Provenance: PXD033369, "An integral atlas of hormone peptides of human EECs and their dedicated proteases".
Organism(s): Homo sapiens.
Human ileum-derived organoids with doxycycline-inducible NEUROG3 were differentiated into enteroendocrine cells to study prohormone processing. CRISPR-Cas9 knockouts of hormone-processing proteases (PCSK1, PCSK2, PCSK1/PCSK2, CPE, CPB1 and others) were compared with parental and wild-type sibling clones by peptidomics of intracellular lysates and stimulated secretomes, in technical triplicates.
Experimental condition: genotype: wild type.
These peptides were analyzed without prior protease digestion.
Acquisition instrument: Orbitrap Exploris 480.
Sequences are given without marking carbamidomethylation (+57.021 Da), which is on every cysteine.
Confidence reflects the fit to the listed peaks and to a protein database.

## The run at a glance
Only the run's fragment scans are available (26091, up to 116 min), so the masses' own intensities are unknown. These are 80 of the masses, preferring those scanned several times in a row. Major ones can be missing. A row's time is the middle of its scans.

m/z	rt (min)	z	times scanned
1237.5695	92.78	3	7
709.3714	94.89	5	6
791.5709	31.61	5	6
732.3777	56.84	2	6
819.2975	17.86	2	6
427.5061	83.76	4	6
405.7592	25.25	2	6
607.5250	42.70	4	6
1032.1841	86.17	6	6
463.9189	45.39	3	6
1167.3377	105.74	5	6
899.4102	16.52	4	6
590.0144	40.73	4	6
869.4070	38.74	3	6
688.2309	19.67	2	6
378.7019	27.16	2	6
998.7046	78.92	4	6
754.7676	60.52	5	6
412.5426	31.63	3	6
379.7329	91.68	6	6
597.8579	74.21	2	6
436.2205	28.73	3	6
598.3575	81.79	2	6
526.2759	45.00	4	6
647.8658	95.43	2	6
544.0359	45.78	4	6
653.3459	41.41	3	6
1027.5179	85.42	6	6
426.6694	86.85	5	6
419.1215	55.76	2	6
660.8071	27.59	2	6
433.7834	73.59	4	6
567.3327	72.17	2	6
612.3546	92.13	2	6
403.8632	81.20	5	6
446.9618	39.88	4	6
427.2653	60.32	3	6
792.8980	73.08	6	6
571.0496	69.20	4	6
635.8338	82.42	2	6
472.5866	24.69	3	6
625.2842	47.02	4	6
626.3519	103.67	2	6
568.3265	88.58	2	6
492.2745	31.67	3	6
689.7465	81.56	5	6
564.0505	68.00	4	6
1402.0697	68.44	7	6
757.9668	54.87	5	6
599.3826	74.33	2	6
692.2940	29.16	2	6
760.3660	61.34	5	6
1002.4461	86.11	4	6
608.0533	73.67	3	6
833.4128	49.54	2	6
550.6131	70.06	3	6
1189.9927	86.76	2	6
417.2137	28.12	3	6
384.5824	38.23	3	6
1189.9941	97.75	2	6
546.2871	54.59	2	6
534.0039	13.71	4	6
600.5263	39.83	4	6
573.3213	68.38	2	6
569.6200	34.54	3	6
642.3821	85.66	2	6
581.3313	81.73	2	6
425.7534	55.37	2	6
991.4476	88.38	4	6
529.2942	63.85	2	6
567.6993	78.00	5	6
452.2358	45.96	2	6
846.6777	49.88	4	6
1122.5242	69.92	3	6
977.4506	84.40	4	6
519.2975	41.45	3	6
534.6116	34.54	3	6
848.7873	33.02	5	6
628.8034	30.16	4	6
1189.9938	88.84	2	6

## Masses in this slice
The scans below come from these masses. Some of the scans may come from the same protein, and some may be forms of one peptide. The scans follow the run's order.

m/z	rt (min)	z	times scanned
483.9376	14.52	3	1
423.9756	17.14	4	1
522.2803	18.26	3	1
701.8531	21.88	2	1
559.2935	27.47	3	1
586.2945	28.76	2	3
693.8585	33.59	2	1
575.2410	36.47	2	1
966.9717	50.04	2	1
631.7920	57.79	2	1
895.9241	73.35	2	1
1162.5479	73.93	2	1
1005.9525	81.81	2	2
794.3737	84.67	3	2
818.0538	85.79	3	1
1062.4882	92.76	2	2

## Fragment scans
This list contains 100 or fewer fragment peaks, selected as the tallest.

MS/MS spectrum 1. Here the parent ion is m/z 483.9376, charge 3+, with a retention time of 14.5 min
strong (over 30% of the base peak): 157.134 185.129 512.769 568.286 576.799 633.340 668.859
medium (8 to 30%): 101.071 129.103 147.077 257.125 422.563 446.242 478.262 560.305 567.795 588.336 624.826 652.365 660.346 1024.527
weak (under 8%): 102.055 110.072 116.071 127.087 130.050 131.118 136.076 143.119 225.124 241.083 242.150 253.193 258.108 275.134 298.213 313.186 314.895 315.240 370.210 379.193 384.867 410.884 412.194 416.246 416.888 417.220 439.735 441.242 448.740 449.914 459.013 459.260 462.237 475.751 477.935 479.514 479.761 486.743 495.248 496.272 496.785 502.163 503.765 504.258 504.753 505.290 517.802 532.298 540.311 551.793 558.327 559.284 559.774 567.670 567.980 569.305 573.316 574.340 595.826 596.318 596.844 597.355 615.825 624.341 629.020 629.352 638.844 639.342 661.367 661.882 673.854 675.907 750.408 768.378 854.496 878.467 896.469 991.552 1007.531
Peptide: LALQGAKERAHQQ
Probability: 99%
Other possibilities: -
Protein: Chromogranin-A (CHGA, P10645)
Ion assignments: 101.071 immonium Q, 102.055 immonium E, 110.072 immonium H, 130.050 y1-NH3+, 147.077 y1+, 157.134 a2+, 185.129 b2+, 242.150 LQ internal, 257.125 y2-H2O+, 258.108 y2-NH3+, 275.134 y2+, 298.213 b3+, 313.186 ALQ internal, 370.210 ALQG internal, 384.867 y10+++, 412.194 y3+, 422.563 y11+++, 439.735 y7-H2O++, 446.242 y12+++, 448.740 y7++, 477.935 p-H2O+++, 478.262 p-NH3+++, 503.765 y9-H2O++, 504.258 y9-NH3++, 512.769 y9++, 567.795 y10-H2O++, 568.286 y10-NH3++, 576.799 y10++, 588.336 b11++, 624.341 y11-H2O++, 624.826 y11-NH3++, 633.340 y11++, 652.365 b12++, 660.346 y12-NH3++, 668.859 y12++, 768.378 y6+, 878.467 y7-H2O+, 896.469 y7+, 1024.527 y9+

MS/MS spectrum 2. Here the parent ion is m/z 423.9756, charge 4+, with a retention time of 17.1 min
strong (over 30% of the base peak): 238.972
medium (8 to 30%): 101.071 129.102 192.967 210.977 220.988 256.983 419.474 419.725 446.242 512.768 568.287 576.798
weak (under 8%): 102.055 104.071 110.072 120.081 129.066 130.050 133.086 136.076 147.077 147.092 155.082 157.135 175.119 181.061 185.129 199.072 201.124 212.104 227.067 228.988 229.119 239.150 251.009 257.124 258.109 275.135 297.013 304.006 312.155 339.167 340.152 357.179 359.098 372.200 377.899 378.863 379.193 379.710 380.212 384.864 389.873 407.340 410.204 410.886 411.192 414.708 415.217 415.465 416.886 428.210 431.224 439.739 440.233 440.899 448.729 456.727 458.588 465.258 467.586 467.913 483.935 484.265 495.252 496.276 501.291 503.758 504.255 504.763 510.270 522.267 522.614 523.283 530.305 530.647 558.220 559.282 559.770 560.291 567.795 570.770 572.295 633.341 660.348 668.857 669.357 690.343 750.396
Relative to scan 1, the neutral mass is about 243.08 Da heavier. The peaks in common include scan 1's y1+, y2+, y9++, y10++, y10+++, y11++, y12++ and y12+++. Moved by the same mass: scan 1's b2+ to 428.210 (b4+ here).
Peptide: QDLALQGAKERAHQQ
Probability: 99%
Other possibilities: -
Protein: Chromogranin-A (CHGA, P10645)
Ion assignments: 101.071 a1+, 102.055 immonium E, 110.072 immonium H, 129.066 y1-H2O+, 130.050 y1-NH3+, 147.077 y1+, 227.067 b2-NH3+, 257.124 y2-H2O+, 258.109 y2-NH3+, 275.135 y2+, 339.167 b3-H2O+, 340.152 b3-NH3+, 357.179 b3+, 384.864 y10+++, 410.204 b4-H2O+, 411.192 b4-NH3+, 419.474 p-H2O++++, 419.725 p-H2O++++ 13C, 428.210 b4+, 439.739 y7-H2O++, 446.242 y12+++, 483.935 y13+++, 503.758 y9-H2O++, 504.255 y9-NH3++, 512.768 y9++, 523.283 b5-H2O+, 567.795 y10-H2O++, 568.287 y10-NH3++, 576.798 y10++, 633.341 y11++, 660.348 y12-NH3++, 668.857 y12++, 669.357 b6+

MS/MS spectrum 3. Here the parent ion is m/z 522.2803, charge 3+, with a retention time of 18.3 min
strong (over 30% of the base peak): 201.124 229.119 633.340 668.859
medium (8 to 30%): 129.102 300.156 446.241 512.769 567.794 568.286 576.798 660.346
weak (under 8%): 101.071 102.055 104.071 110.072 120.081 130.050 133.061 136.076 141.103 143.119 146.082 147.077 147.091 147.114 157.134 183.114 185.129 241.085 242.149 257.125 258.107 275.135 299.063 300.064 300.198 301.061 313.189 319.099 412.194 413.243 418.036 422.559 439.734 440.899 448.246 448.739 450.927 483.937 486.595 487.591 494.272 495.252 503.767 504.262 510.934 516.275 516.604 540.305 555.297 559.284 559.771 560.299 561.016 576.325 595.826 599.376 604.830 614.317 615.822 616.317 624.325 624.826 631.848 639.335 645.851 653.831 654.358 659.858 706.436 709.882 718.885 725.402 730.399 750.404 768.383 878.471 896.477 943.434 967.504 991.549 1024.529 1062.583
Against scan 1, the neutral mass is about 115.03 Da heavier. The peaks in common include scan 1's y7+, y7++, y9+, y9++, y10++, y11++, y12++ and y12+++. Moved by the same mass, divided by the ion's charge: scan 1's b2+ to 300.156 (b3+ here), b3+ to 413.243 (b4+ here), b11++ to 645.851 (b12++ here), b12++ to 709.882 (b13++ here).
Peptide: DLALQGAKERAHQQ
Probability: 99%
Other possibilities: -
Protein: Chromogranin-A (CHGA, P10645)
Ion assignments: 101.071 immonium Q, 102.055 immonium E, 110.072 immonium H, 130.050 y1-NH3+, 147.077 y1+, 157.134 LA-CO internal, 185.129 LA internal, 201.124 a2+, 229.119 b2+, 242.149 LQ internal, 257.125 y2-H2O+, 258.107 y2-NH3+, 275.135 y2+, 300.156 b3+, 313.189 ALQ internal, 412.194 y3+, 413.243 b4+, 439.734 y7-H2O++, 446.241 y12+++, 448.739 y7++, 483.937 y13+++, 503.767 y9-H2O++, 512.769 y9++, 516.275 p-H2O+++, 516.604 p-NH3+++, 567.794 y10-H2O++, 568.286 y10-NH3++, 576.798 y10++, 624.826 y11-NH3++, 633.340 y11++, 639.335 y5+, 645.851 b12++, 659.858 y12-H2O++, 660.346 y12-NH3++, 668.859 y12++, 709.882 b13++, 725.402 y13++, 768.383 y6+, 896.477 y7+, 967.504 y8+, 1024.529 y9+

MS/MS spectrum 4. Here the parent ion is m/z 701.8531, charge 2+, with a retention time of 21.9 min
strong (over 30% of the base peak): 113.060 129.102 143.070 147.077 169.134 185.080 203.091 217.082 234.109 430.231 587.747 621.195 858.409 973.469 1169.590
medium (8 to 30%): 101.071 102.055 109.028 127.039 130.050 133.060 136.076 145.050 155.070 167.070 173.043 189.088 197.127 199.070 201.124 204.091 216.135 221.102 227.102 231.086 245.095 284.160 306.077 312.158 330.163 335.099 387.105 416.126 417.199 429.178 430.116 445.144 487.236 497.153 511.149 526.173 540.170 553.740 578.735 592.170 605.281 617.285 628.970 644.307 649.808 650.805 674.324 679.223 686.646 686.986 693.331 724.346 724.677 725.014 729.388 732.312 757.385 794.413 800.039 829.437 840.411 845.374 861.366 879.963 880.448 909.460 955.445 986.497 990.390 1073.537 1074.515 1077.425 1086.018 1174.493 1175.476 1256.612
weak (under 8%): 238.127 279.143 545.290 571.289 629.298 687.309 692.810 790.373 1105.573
Peptide: DTLSKPSPM(+15.99)PVSQ
Probability: 99%
Other possibilities: -
Protein: Chromogranin-A (CHGA, P10645)
Ion assignments: 101.071 immonium Q, 130.050 y1-NH3+, 147.077 y1+, 189.088 a2+, 199.070 b2-H2O+, 217.082 b2+, 234.109 y2+, 284.160 PVS internal, 312.158 b3-H2O+, 330.163 b3+, 417.199 b4+, 429.178 PSPM(+15.99) internal, 430.231 y4+, 487.236 b9++, 545.290 b5+, 674.324 y6+, 693.331 p-NH3++, 729.388 b7+, 858.409 y8+, 955.445 b9-H2O+, 973.469 b9+, 986.497 y9+, 1073.537 y10+, 1169.590 b11+, 1256.612 b12+

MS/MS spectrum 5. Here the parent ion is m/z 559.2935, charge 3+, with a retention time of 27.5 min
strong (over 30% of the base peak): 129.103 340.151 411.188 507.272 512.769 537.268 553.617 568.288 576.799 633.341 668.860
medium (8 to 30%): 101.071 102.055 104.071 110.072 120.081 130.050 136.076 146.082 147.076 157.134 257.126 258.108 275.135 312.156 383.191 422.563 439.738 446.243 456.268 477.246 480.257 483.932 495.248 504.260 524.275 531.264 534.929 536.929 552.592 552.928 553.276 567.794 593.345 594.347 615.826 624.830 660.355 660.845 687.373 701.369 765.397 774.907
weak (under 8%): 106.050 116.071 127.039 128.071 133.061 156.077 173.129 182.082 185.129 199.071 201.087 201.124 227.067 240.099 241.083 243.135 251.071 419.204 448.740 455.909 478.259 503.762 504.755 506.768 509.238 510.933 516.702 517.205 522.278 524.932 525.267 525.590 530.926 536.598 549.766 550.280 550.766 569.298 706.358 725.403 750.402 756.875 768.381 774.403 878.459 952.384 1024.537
Against scan 2, this peptide measures about 17.01 Da lighter. The peaks in common include that scan's y1+, y2+, y9++, y10++, y11++, y12++ and y12+++. Shifted by that mass: scan 2's b4+ to 411.188.
Peptide: (-17.03)-QDLALQGAKERAHQQ
Probability: 99%
Other possibilities: -
Protein: Chromogranin-A (CHGA, P10645)
Ion assignments: 101.071 immonium Q, 102.055 immonium E, 110.072 immonium H, 130.050 y1-NH3+, 147.076 y1+, 157.134 LA-CO internal, 185.129 LA internal, 199.071 a2+, 227.067 b2+, 257.126 y2-H2O+, 258.108 y2-NH3+, 275.135 y2+, 312.156 a3+, 340.151 b3+, 383.191 a4+, 411.188 b4+, 439.738 y7-H2O++, 446.243 y12+++, 448.740 y7++, 503.762 y9-H2O++, 504.260 y9-NH3++, 512.769 y9++, 522.278 y14+++, 524.275 b5+, 553.617 p-NH3+++, 567.794 y10-H2O++, 568.288 y10-NH3++, 576.799 y10++, 624.830 y11-NH3++, 633.341 y11++, 668.860 y12++, 701.369 b13++, 725.403 y13++, 765.397 b14++, 768.381 y6+, 774.403 y14-NH3++, 774.907 y14-NH3++ 13C, 878.459 y7-H2O+, 1024.537 y9+

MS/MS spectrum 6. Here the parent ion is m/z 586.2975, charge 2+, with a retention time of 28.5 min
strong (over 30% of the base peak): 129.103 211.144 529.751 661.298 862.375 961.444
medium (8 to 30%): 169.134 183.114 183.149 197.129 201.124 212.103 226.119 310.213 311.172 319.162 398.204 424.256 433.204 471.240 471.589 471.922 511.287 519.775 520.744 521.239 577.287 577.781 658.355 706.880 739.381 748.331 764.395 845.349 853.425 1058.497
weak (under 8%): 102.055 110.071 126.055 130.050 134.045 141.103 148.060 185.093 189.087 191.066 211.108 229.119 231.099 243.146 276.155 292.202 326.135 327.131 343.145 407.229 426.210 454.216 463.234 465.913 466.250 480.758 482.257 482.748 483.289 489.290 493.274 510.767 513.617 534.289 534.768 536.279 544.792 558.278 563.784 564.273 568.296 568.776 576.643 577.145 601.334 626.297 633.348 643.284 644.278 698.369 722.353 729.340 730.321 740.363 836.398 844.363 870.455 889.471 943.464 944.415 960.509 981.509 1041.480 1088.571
Peptide: LPVNSPMNKGD
Probability: 99%
Other possibilities: -
Protein: Chromogranin-A (CHGA, P10645)
Ion assignments: 134.045 y1+, 169.134 PV-CO internal, 183.149 a2+, 185.093 SP internal, 191.066 y2+, 197.129 PV internal, 211.144 b2+, 243.146 NK internal, 292.202 b3-H2O+, 310.213 b3+, 311.172 PVN internal, 319.162 y3+, 343.145 PMN internal, 398.204 PVNS internal, 407.229 b4-NH3+, 424.256 b4+, 433.204 y4+, 471.240 PMNK internal, 482.257 b9-H2O++, 482.748 b9-NH3++, 493.274 b5-H2O+, 510.767 b10-H2O++, 511.287 b5+, 519.775 b10++, 520.744 y10-H2O++, 521.239 y10-NH3++, 529.751 y10++, 577.287 p-H2O++, 577.781 p-NH3++, 626.297 PVNSPM internal, 643.284 y6-H2O+, 644.278 y6-NH3+, 661.298 y6+, 722.353 b7-NH3+, 730.321 y7-H2O+, 739.381 b7+, 748.331 y7+, 836.398 b8-NH3+, 844.363 y8-H2O+, 845.349 y8-NH3+, 853.425 b8+, 862.375 y8+, 944.415 y9-NH3+, 961.444 y9+, 1058.497 y10+

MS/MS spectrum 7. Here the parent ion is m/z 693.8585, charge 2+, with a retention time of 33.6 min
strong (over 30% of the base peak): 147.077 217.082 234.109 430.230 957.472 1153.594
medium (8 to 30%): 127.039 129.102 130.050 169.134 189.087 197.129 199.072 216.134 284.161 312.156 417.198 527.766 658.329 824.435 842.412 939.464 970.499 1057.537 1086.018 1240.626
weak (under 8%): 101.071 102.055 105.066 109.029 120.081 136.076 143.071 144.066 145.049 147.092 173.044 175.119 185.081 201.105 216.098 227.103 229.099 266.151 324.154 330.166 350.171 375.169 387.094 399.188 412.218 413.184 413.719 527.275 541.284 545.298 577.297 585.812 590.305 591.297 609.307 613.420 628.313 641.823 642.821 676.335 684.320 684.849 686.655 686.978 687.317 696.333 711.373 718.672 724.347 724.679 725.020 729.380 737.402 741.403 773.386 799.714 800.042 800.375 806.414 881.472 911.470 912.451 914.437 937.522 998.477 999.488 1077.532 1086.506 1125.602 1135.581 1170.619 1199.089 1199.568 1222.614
Relative to scan 4, this peptide measures about 15.99 Da lighter. Recurring here: scan 4's b2+, b3+, b4+, b5+, b7+, y1+, y2+ and y4+. Moved by the same mass: that scan's b9+ to 957.472, b11+ to 1153.594, b12+ to 1240.626, y6+ to 658.329, y8+ to 842.412.
Peptide: DTLSKPSPMPVSQ
Probability: 90%
Other possibilities: -
Protein: Chromogranin-A (CHGA, P10645)
Ion assignments: 101.071 immonium Q, 130.050 y1-NH3+, 147.077 y1+, 169.134 PV-CO internal, 189.087 a2+, 197.129 PV internal, 199.072 b2-H2O+, 201.105 PM-CO internal, 216.098 y2-H2O+, 216.134 SK internal, 217.082 b2+, 229.099 PM internal, 234.109 y2+, 266.151 PVS-H2O internal, 284.161 PVS internal, 312.156 b3-H2O+, 330.166 b3+, 399.188 b4-H2O+, 412.218 y4-H2O+, 413.184 PSPM internal, 413.719 b8++, 417.198 b4+, 430.230 y4+, 527.766 b10++, 545.298 b5+, 577.297 b11++, 585.812 y11++, 609.307 PSPMPV internal, 658.329 y6+, 684.849 p-H2O++, 711.373 b7-H2O+, 729.380 b7+, 842.412 y8+, 939.464 b9-H2O+, 957.472 b9+, 970.499 y9+, 1057.537 y10+, 1125.602 a11+, 1135.581 b11-H2O+, 1153.594 b11+, 1170.619 y11+, 1222.614 b12-H2O+, 1240.626 b12+

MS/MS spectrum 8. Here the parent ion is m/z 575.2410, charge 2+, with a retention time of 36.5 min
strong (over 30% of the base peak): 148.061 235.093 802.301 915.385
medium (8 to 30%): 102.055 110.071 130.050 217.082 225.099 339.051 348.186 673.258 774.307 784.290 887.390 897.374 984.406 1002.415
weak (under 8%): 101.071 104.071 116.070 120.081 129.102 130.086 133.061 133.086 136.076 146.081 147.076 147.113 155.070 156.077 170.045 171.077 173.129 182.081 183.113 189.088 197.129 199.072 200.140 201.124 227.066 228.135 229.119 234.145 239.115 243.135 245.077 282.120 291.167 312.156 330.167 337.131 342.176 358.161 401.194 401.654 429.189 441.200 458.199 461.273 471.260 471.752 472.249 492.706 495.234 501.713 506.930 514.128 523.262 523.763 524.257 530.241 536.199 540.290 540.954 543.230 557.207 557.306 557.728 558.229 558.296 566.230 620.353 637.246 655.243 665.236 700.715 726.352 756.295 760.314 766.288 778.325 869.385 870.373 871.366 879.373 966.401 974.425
Peptide: HSGFEDELSE
Probability: 99%
Other possibilities: -
Protein: Chromogranin-A (CHGA, P10645)
Ion assignments: 102.055 immonium E, 110.071 immonium H, 120.081 immonium F, 130.050 y1-H2O+, 148.061 y1+, 173.129 LS-CO internal, 183.113 LS-H2O internal, 201.124 LS internal, 217.082 y2-H2O+, 225.099 b2+, 227.066 ED-H2O internal, 235.093 y2+, 243.135 EL internal, 245.077 ED internal, 282.120 b3+, 330.167 y3-H2O+, 337.131 b6++, 358.161 DEL internal, 401.194 a4+, 401.654 b7++, 429.189 b4+, 458.199 b8++, 492.706 b9-H2O++, 501.713 b9++, 530.241 a5+, 558.229 b5+, 566.230 p-H2O++, 655.243 b6-H2O+, 673.258 b6+, 774.307 a7+, 784.290 b7-H2O+, 802.301 b7+, 887.390 a8+, 897.374 b8-H2O+, 915.385 b8+, 974.425 a9+, 984.406 b9-H2O+, 1002.415 b9+

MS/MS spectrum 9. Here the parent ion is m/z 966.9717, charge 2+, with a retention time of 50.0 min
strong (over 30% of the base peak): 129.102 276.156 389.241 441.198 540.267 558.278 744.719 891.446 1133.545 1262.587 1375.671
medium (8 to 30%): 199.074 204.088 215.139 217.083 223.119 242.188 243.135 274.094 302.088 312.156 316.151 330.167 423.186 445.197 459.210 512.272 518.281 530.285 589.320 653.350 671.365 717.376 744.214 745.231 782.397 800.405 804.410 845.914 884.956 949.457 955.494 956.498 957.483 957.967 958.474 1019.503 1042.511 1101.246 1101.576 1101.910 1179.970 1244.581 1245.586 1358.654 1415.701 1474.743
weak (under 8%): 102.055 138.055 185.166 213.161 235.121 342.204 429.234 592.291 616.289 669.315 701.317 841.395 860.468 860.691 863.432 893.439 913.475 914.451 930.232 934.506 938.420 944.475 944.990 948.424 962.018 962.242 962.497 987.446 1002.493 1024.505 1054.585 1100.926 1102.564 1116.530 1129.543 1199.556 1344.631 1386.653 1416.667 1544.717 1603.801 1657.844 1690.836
Peptide: ELSEVLENQSSQAELKE
Probability: 99%
Other possibilities: -
Protein: Chromogranin-A (CHGA, P10645)
Ion assignments: 102.055 a1+, 185.166 VL-CO internal, 199.074 SE-H2O internal, 213.161 VL internal, 215.139 a2+, 217.083 SE internal, 242.188 LK internal, 243.135 b2+, 276.156 y2+, 312.156 b3-H2O+, 316.151 SEV internal, 330.167 b3+, 342.204 EVL internal, 389.241 y3+, 429.234 LSEV internal, 441.198 b4-H2O+, 459.210 b4+, 518.281 y4+, 530.285 a5+, 540.267 b5-H2O+, 558.278 b5+, 589.320 y5+, 653.350 b6-H2O+, 671.365 b6+, 717.376 y6+, 782.397 b7-H2O+, 800.405 b7+, 804.410 y7+, 845.914 y15++, 891.446 y8+, 893.439 b16++, 914.451 b8+, 957.967 p-H2O++, 958.474 p-NH3++, 1019.503 y9+, 1024.505 b9-H2O+, 1042.511 b9+, 1116.530 y10-NH3+, 1129.543 b10+, 1133.545 y10+, 1199.556 b11-NH3+, 1244.581 y11-H2O+, 1245.586 y11-H2O+ 13C, 1262.587 y11+, 1344.631 b12+, 1358.654 y12-NH3+, 1375.671 y12+, 1474.743 y13+, 1544.717 b14+, 1603.801 y14+, 1690.836 y15+

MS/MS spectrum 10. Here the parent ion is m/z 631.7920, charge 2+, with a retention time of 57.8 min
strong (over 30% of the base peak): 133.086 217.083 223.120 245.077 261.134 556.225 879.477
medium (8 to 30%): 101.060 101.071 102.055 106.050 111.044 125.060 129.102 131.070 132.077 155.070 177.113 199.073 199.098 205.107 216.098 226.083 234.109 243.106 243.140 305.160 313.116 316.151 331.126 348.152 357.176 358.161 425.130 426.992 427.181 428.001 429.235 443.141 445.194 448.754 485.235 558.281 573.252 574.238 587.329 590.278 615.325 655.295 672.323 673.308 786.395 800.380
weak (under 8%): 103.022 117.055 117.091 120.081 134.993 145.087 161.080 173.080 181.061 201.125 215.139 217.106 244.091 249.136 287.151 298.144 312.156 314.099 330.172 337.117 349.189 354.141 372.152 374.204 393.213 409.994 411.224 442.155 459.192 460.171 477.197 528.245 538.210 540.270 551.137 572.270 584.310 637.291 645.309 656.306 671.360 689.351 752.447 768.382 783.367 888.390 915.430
Peptide: DELSEVLENQS
Probability: 99%
Other possibilities: -
Protein: Chromogranin-A (CHGA, P10645)
Ion assignments: 101.071 immonium Q, 102.055 immonium E, 106.050 y1+, 216.098 y2-H2O+, 217.083 a2+, 234.109 y2+, 245.077 b2+, 316.151 SEV internal, 330.172 a3+, 331.126 y3-NH3+, 348.152 y3+, 354.141 ENQ-H2O internal, 357.176 LEN internal, 358.161 b3+, 372.152 ENQ internal, 427.181 b4-H2O+, 429.235 LSEV internal, 445.194 b4+, 459.192 y4-H2O+, 460.171 y4-NH3+, 477.197 y4+, 485.235 LENQ internal, 556.225 b5-H2O+, 572.270 y5-H2O+, 573.252 y5-NH3+, 574.238 b5+, 590.278 y5+, 645.309 a6+, 655.295 b6-H2O+, 672.323 y6-NH3+, 673.308 b6+, 689.351 y6+, 768.382 b7-H2O+, 786.395 b7+, 800.380 y7-H2O+, 888.390 y8-NH3+, 915.430 b8+

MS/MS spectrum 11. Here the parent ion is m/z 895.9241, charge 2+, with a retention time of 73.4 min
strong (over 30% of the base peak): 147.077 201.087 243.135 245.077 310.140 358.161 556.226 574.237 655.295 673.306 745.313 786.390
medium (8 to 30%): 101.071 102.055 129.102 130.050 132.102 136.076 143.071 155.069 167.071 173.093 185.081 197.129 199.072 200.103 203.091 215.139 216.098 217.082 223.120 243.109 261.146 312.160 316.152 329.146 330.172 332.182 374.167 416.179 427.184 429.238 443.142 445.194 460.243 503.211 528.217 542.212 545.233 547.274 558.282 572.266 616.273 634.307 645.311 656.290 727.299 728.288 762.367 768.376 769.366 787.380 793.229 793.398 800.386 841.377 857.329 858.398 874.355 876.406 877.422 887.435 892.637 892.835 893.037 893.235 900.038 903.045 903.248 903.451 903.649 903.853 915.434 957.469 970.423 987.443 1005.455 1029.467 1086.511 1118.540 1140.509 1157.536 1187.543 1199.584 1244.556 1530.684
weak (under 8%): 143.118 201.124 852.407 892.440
Relative to scan 10, the neutral mass is about 528.26 Da heavier. Recurring here: that scan's b2+, b3+, b4+, b5+, b6+, b7+ and b8+. Moved by the same mass: that scan's y1+ to 634.307 (y6+ here), y2+ to 762.367 (y7+ here), y3+ to 876.406 (y8+ here), y4+ to 1005.455 (y9+ here), y5+ to 1118.540 (y10+ here).
Peptide: DELSEVLENQSSQAEL
Probability: 99%
Other possibilities: -
Protein: Chromogranin-A (CHGA, P10645)
Ion assignments: 101.071 immonium Q, 102.055 immonium E, 132.102 y1+, 173.093 AE-CO internal, 200.103 QA internal, 201.087 AE internal, 201.124 LS internal, 216.098 QS internal, 217.082 a2+, 243.109 NQ internal, 243.135 y2-H2O+, 245.077 b2+, 261.146 y2+, 316.152 SEV internal, 329.146 QAE internal, 332.182 y3+, 358.161 b3+, 374.167 SSQA internal, 416.179 SQAE internal, 427.184 b4-H2O+, 429.238 LSEV internal, 445.194 b4+, 460.243 y4+, 547.274 y5+, 556.226 b5-H2O+, 574.237 b5+, 634.307 y6+, 645.311 a6+, 655.295 b6-H2O+, 673.306 b6+, 762.367 y7+, 768.376 b7-H2O+, 786.390 b7+, 858.398 y8-H2O+, 876.406 y8+, 887.435 a8+, 915.434 b8+, 987.443 y9-H2O+, 1005.455 y9+, 1029.467 b9+, 1118.540 y10+, 1140.509 b10-NH3+, 1157.536 b10+, 1199.584 y11-H2O+, 1530.684 b14+

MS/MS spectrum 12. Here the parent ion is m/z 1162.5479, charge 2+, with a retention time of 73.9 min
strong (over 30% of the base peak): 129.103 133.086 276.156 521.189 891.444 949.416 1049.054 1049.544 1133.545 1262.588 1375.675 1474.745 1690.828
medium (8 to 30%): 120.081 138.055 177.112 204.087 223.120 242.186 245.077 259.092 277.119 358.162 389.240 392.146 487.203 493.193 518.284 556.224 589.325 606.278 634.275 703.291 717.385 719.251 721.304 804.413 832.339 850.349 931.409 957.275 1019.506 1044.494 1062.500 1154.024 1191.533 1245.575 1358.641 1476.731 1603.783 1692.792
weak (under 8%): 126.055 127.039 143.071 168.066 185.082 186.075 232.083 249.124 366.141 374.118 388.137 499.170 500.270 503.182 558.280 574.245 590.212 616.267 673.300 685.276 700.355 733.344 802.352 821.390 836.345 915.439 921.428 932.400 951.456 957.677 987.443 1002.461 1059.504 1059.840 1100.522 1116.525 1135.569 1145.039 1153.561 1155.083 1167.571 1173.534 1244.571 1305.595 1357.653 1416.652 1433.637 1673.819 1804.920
Relative to scan 9, this peptide measures about 391.15 Da heavier. The peaks in common include scan 9's y8+, y9+, y10+, y11+, y12+, y13+, y14+ and y15+. Shifted by that mass: scan 9's b2+ to 634.275 (b5+ here), b3+ to 721.304 (b6+ here), b4+ to 850.349 (b7+ here), b5+ to 949.416 (b8+ here), b6+ to 1062.500 (b9+ here).
Peptide: FEDELSEVLENQSSQAELKE
Probability: 99%
Other possibilities: -
Protein: Chromogranin-A (CHGA, P10645)
Ion assignments: 120.081 immonium F, 242.186 LK internal, 245.077 ED internal, 249.124 a2+, 276.156 y2+, 277.119 b2+, 358.162 DEL internal, 374.118 EDE internal, 389.240 y3+, 392.146 b3+, 487.203 EDEL internal, 493.193 a4+, 500.270 y4-H2O+, 503.182 b4-H2O+, 518.284 y4+, 521.189 b4+, 589.325 y5+, 606.278 a5+, 616.267 b5-H2O+, 634.275 b5+, 700.355 y6-NH3+, 703.291 b6-H2O+, 717.385 y6+, 721.304 b6+, 804.413 y7+, 832.339 b7-H2O+, 850.349 b7+, 891.444 y8+, 921.428 a8+, 931.409 b8-H2O+, 949.416 b8+, 1019.506 y9+, 1044.494 b9-H2O+, 1062.500 b9+, 1116.525 y10-NH3+, 1133.545 y10+, 1154.024 p-NH3++, 1173.534 b10-H2O+, 1191.533 b10+, 1244.571 y11-H2O+, 1245.575 y11-NH3+, 1262.588 y11+, 1305.595 b11+, 1357.653 y12-H2O+, 1358.641 y12-NH3+, 1375.675 y12+, 1433.637 b12+, 1474.745 y13+, 1603.783 y14+, 1690.828 y15+

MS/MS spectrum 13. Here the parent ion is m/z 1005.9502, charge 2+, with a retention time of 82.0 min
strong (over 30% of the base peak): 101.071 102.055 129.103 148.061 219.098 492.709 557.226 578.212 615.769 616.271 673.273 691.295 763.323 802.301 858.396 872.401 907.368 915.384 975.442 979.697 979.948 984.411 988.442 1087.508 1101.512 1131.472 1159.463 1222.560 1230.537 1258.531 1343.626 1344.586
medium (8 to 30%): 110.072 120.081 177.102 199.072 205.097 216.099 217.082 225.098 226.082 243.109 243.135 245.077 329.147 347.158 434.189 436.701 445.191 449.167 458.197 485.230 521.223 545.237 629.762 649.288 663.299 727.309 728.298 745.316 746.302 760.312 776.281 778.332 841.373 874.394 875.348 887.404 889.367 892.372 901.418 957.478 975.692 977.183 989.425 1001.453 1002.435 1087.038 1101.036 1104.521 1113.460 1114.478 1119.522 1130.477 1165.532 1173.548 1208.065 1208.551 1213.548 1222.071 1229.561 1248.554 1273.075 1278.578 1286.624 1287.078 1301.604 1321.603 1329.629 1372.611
Peptide: GFEDELSEVLENQSSQAE
Probability: 99%
Other possibilities: -
Protein: Chromogranin-A (CHGA, P10645)
Ion assignments: 101.071 immonium Q, 102.055 immonium E, 120.081 immonium F, 148.061 y1+, 177.102 a2+, 205.097 b2+, 219.098 y2+, 329.147 y3-H2O+, 347.158 y3+, 434.189 y4+, 445.191 DELS internal, 449.167 b4+, 521.223 y5+, 578.212 b5+, 649.288 y6+, 663.299 a6+, 691.295 b6+, 745.316 y7-H2O+, 746.302 y7-NH3+, 760.312 b7-H2O+, 763.323 y7+, 778.332 b7+, 875.348 y8-NH3+, 889.367 b8-H2O+, 892.372 y8+, 907.368 b8+, 1101.512 b10-H2O+, 1104.521 y10+, 1119.522 b10+, 1248.554 b11+, 1344.586 b12-H2O+

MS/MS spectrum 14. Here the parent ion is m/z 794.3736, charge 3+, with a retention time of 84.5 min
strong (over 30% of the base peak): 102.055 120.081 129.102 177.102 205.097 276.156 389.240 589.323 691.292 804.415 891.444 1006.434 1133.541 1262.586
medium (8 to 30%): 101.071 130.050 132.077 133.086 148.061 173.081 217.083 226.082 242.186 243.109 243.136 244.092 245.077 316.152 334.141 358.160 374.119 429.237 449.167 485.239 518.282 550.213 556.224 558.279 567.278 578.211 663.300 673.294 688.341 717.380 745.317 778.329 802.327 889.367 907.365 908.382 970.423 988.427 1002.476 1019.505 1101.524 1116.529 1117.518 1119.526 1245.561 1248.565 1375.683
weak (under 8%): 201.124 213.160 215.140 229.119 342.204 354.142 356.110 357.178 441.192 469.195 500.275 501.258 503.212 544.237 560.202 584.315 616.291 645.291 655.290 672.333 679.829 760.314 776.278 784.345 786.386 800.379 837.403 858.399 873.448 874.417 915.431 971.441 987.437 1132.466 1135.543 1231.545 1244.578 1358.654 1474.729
Against scan 12, the neutral mass is about 57.02 Da heavier. Shared peaks include that scan's y6+, y7+, y8+, y9+, y10+, y11+, y12+ and y13+. Shifted by that mass: scan 12's b2+ to 334.141 (b3+ here), b3+ to 449.167 (b4+ here), b4+ to 578.211 (b5+ here), b5+ to 691.292 (b6+ here), b6+ to 778.329 (b7+ here).
Peptide: GFEDELSEVLENQSSQAELKE
Probability: 99%
Other possibilities: -
Protein: Chromogranin-A (CHGA, P10645)
Ion assignments: 101.071 immonium Q, 102.055 immonium E, 120.081 immonium F, 130.050 y1-H2O+, 148.061 y1+, 177.102 a2+, 201.124 LS internal, 205.097 b2+, 213.160 VL internal, 215.140 EL-CO internal, 217.083 SE internal, 226.082 EN-H2O internal, 229.119 EV internal, 242.186 LK internal, 243.109 NQ internal, 243.136 EL internal, 244.092 EN internal, 245.077 ED internal, 276.156 y2+, 316.152 SEV internal, 334.141 b3+, 342.204 EVL internal, 356.110 EDE-H2O internal, 357.178 LEN internal, 358.160 DEL internal, 374.119 EDE internal, 389.240 y3+, 429.237 LSEV internal, 449.167 b4+, 485.239 LENQ internal, 500.275 y4-H2O+, 501.258 y4-NH3+, 518.282 y4+, 550.213 a5+, 558.279 y10-H2O++, 560.202 b5-H2O+, 567.278 y10++, 578.211 b5+, 589.323 y5+, 663.300 a6+, 673.294 b6-H2O+, 679.829 y12-NH3++, 688.341 y12++, 691.292 b6+, 717.380 y6+, 760.314 b7-H2O+, 778.329 b7+, 804.415 y7+, 837.403 y15-NH3++, 874.417 y8-NH3+, 889.367 b8-H2O+, 891.444 y8+, 907.365 b8+, 988.427 b9-H2O+, 1002.476 y9-NH3+, 1006.434 b9+, 1019.505 y9+, 1101.524 b10-H2O+, 1116.529 y10-NH3+, 1117.518 b20++, 1119.526 b10+, 1133.541 y10+, 1244.578 y11-H2O+, 1245.561 y11-NH3+, 1248.565 b11+, 1262.586 y11+, 1358.654 y12-NH3+, 1375.683 y12+, 1474.729 y13+

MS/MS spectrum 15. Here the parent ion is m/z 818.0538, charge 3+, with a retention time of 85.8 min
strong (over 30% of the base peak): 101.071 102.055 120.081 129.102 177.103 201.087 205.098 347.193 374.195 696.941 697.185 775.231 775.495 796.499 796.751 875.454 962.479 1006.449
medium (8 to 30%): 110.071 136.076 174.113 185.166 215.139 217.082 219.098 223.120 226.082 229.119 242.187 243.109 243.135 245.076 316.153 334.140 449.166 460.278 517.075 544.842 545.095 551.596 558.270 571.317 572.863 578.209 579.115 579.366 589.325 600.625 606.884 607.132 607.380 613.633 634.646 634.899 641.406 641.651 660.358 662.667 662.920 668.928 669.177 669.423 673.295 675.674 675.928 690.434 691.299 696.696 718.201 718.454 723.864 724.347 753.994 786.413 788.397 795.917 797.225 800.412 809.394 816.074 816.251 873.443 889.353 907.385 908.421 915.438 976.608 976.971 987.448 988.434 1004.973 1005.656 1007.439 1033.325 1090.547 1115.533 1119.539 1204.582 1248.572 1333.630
Relative to scan 14, this peptide measures about 71.04 Da heavier. Recurring here: scan 14's b3+, b4+, b5+, b6+, b8+, b9+, b10+ and b11+. Shifted by that mass: scan 14's y1+ to 219.098 (y2+ here), y2+ to 347.193 (y3+ here), y3+ to 460.278 (y4+ here), y4+ to 589.325 (y5+ here), y5+ to 660.358 (y6+ here).
Peptide: GFEDELSEVLENQSSQAELKEA
Probability: 99%
Other possibilities: -
Protein: Chromogranin-A (CHGA, P10645)
Ion assignments: 101.071 immonium Q, 102.055 immonium E, 120.081 immonium F, 177.103 a2+, 201.087 y2-H2O+, 205.098 b2+, 219.098 y2+, 316.153 SEV internal, 334.140 b3+, 347.193 y3+, 449.166 b4+, 460.278 y4+, 571.317 y5-H2O+, 578.209 b5+, 589.325 y5+, 660.358 y6+, 673.295 b6-H2O+, 691.299 b6+, 723.864 y13++, 875.454 y8+, 889.353 b8-H2O+, 907.385 b8+, 962.479 y9+, 988.434 b9-H2O+, 1006.449 b9+, 1090.547 y10+, 1115.533 y20-H2O++, 1119.539 b10+, 1204.582 y11+, 1248.572 b11+, 1333.630 y12+

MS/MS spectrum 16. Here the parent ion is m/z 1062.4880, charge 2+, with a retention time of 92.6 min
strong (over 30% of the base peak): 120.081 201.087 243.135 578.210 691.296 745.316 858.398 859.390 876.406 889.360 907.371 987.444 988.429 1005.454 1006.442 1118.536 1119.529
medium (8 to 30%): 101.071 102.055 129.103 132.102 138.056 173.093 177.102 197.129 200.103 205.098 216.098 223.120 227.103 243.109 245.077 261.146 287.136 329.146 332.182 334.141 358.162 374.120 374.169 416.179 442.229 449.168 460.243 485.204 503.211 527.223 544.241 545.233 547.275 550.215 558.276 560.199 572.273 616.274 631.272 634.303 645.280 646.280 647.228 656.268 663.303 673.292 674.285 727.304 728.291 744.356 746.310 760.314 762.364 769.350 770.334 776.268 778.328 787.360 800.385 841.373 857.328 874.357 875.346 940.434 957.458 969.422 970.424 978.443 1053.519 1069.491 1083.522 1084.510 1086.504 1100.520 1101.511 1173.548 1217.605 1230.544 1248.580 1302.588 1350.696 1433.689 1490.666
Compared with scan 13, this peptide measures about 113.08 Da heavier. Shared peaks include scan 13's b2+, b4+, b5+, b6+, b7+, b8+, b10+ and b11+. Shifted by that mass: that scan's y2+ to 332.182 (y3+ here), y3+ to 460.243 (y4+ here), y4+ to 547.275 (y5+ here), y5+ to 634.303 (y6+ here), y6+ to 762.364 (y7+ here).
Peptide: GFEDELSEVLENQSSQAEL
Probability: 99%
Other possibilities: -
Protein: Chromogranin-A (CHGA, P10645)
Ion assignments: 101.071 immonium Q, 102.055 immonium E, 120.081 immonium F, 132.102 y1+, 173.093 AE-CO internal, 177.102 a2+, 200.103 QA internal, 201.087 AE internal, 205.098 b2+, 216.098 QS internal, 243.109 NQ internal, 243.135 y2-H2O+, 245.077 ED internal, 261.146 y2+, 287.136 SQA internal, 329.146 QAE internal, 332.182 y3+, 334.141 b3+, 358.162 DEL internal, 374.120 EDE internal, 374.169 SSQA internal, 416.179 SQAE internal, 442.229 y4-H2O+, 449.168 b4+, 460.243 y4+, 547.275 y5+, 550.215 a5+, 560.199 b5-H2O+, 578.210 b5+, 634.303 y6+, 663.303 a6+, 673.292 b6-H2O+, 691.296 b6+, 744.356 y7-H2O+, 760.314 b7-H2O+, 762.364 y7+, 778.328 b7+, 858.398 y8-H2O+, 859.390 y8-NH3+, 876.406 y8+, 889.360 b8-H2O+, 907.371 b8+, 978.443 a9+, 987.444 y9-H2O+, 988.429 b9-H2O+, 1005.454 y9+, 1006.442 b9+, 1100.520 y10-H2O+, 1101.511 b10-H2O+, 1118.536 y10+, 1119.529 b10+, 1217.605 y11+, 1230.544 b11-H2O+, 1248.580 b11+, 1433.689 y13+, 1490.666 b13+

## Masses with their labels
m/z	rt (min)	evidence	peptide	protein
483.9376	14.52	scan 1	LALQGAKERAHQQ	CHGA
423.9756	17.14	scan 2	QDLALQGAKERAHQQ	CHGA
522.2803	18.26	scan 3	DLALQGAKERAHQQ	CHGA
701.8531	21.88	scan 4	DTLSKPSPM(+15.99)PVSQ	CHGA
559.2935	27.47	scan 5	(-17.03)-QDLALQGAKERAHQQ	CHGA
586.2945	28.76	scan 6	LPVNSPMNKGD	CHGA
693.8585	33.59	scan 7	DTLSKPSPMPVSQ	CHGA
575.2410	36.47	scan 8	HSGFEDELSE	CHGA
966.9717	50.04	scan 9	ELSEVLENQSSQAELKE	CHGA
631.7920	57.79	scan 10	DELSEVLENQS	CHGA
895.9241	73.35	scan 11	DELSEVLENQSSQAEL	CHGA
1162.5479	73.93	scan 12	FEDELSEVLENQSSQAELKE	CHGA
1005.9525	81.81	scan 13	GFEDELSEVLENQSSQAE	CHGA
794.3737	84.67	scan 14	GFEDELSEVLENQSSQAELKE	CHGA
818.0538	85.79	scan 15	GFEDELSEVLENQSSQAELKEA	CHGA
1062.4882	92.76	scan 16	GFEDELSEVLENQSSQAEL	CHGA

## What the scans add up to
- Scans 1, 2, 3, 4, 5, 6, 7, 8, 9, 10, 11, 12, 13, 14, 15 and 16: 14 peptides of Chromogranin-A (CHGA, P10645). These scans cover residues 19-29, 42-54, 80-94 and 97-120 of its 457 residues.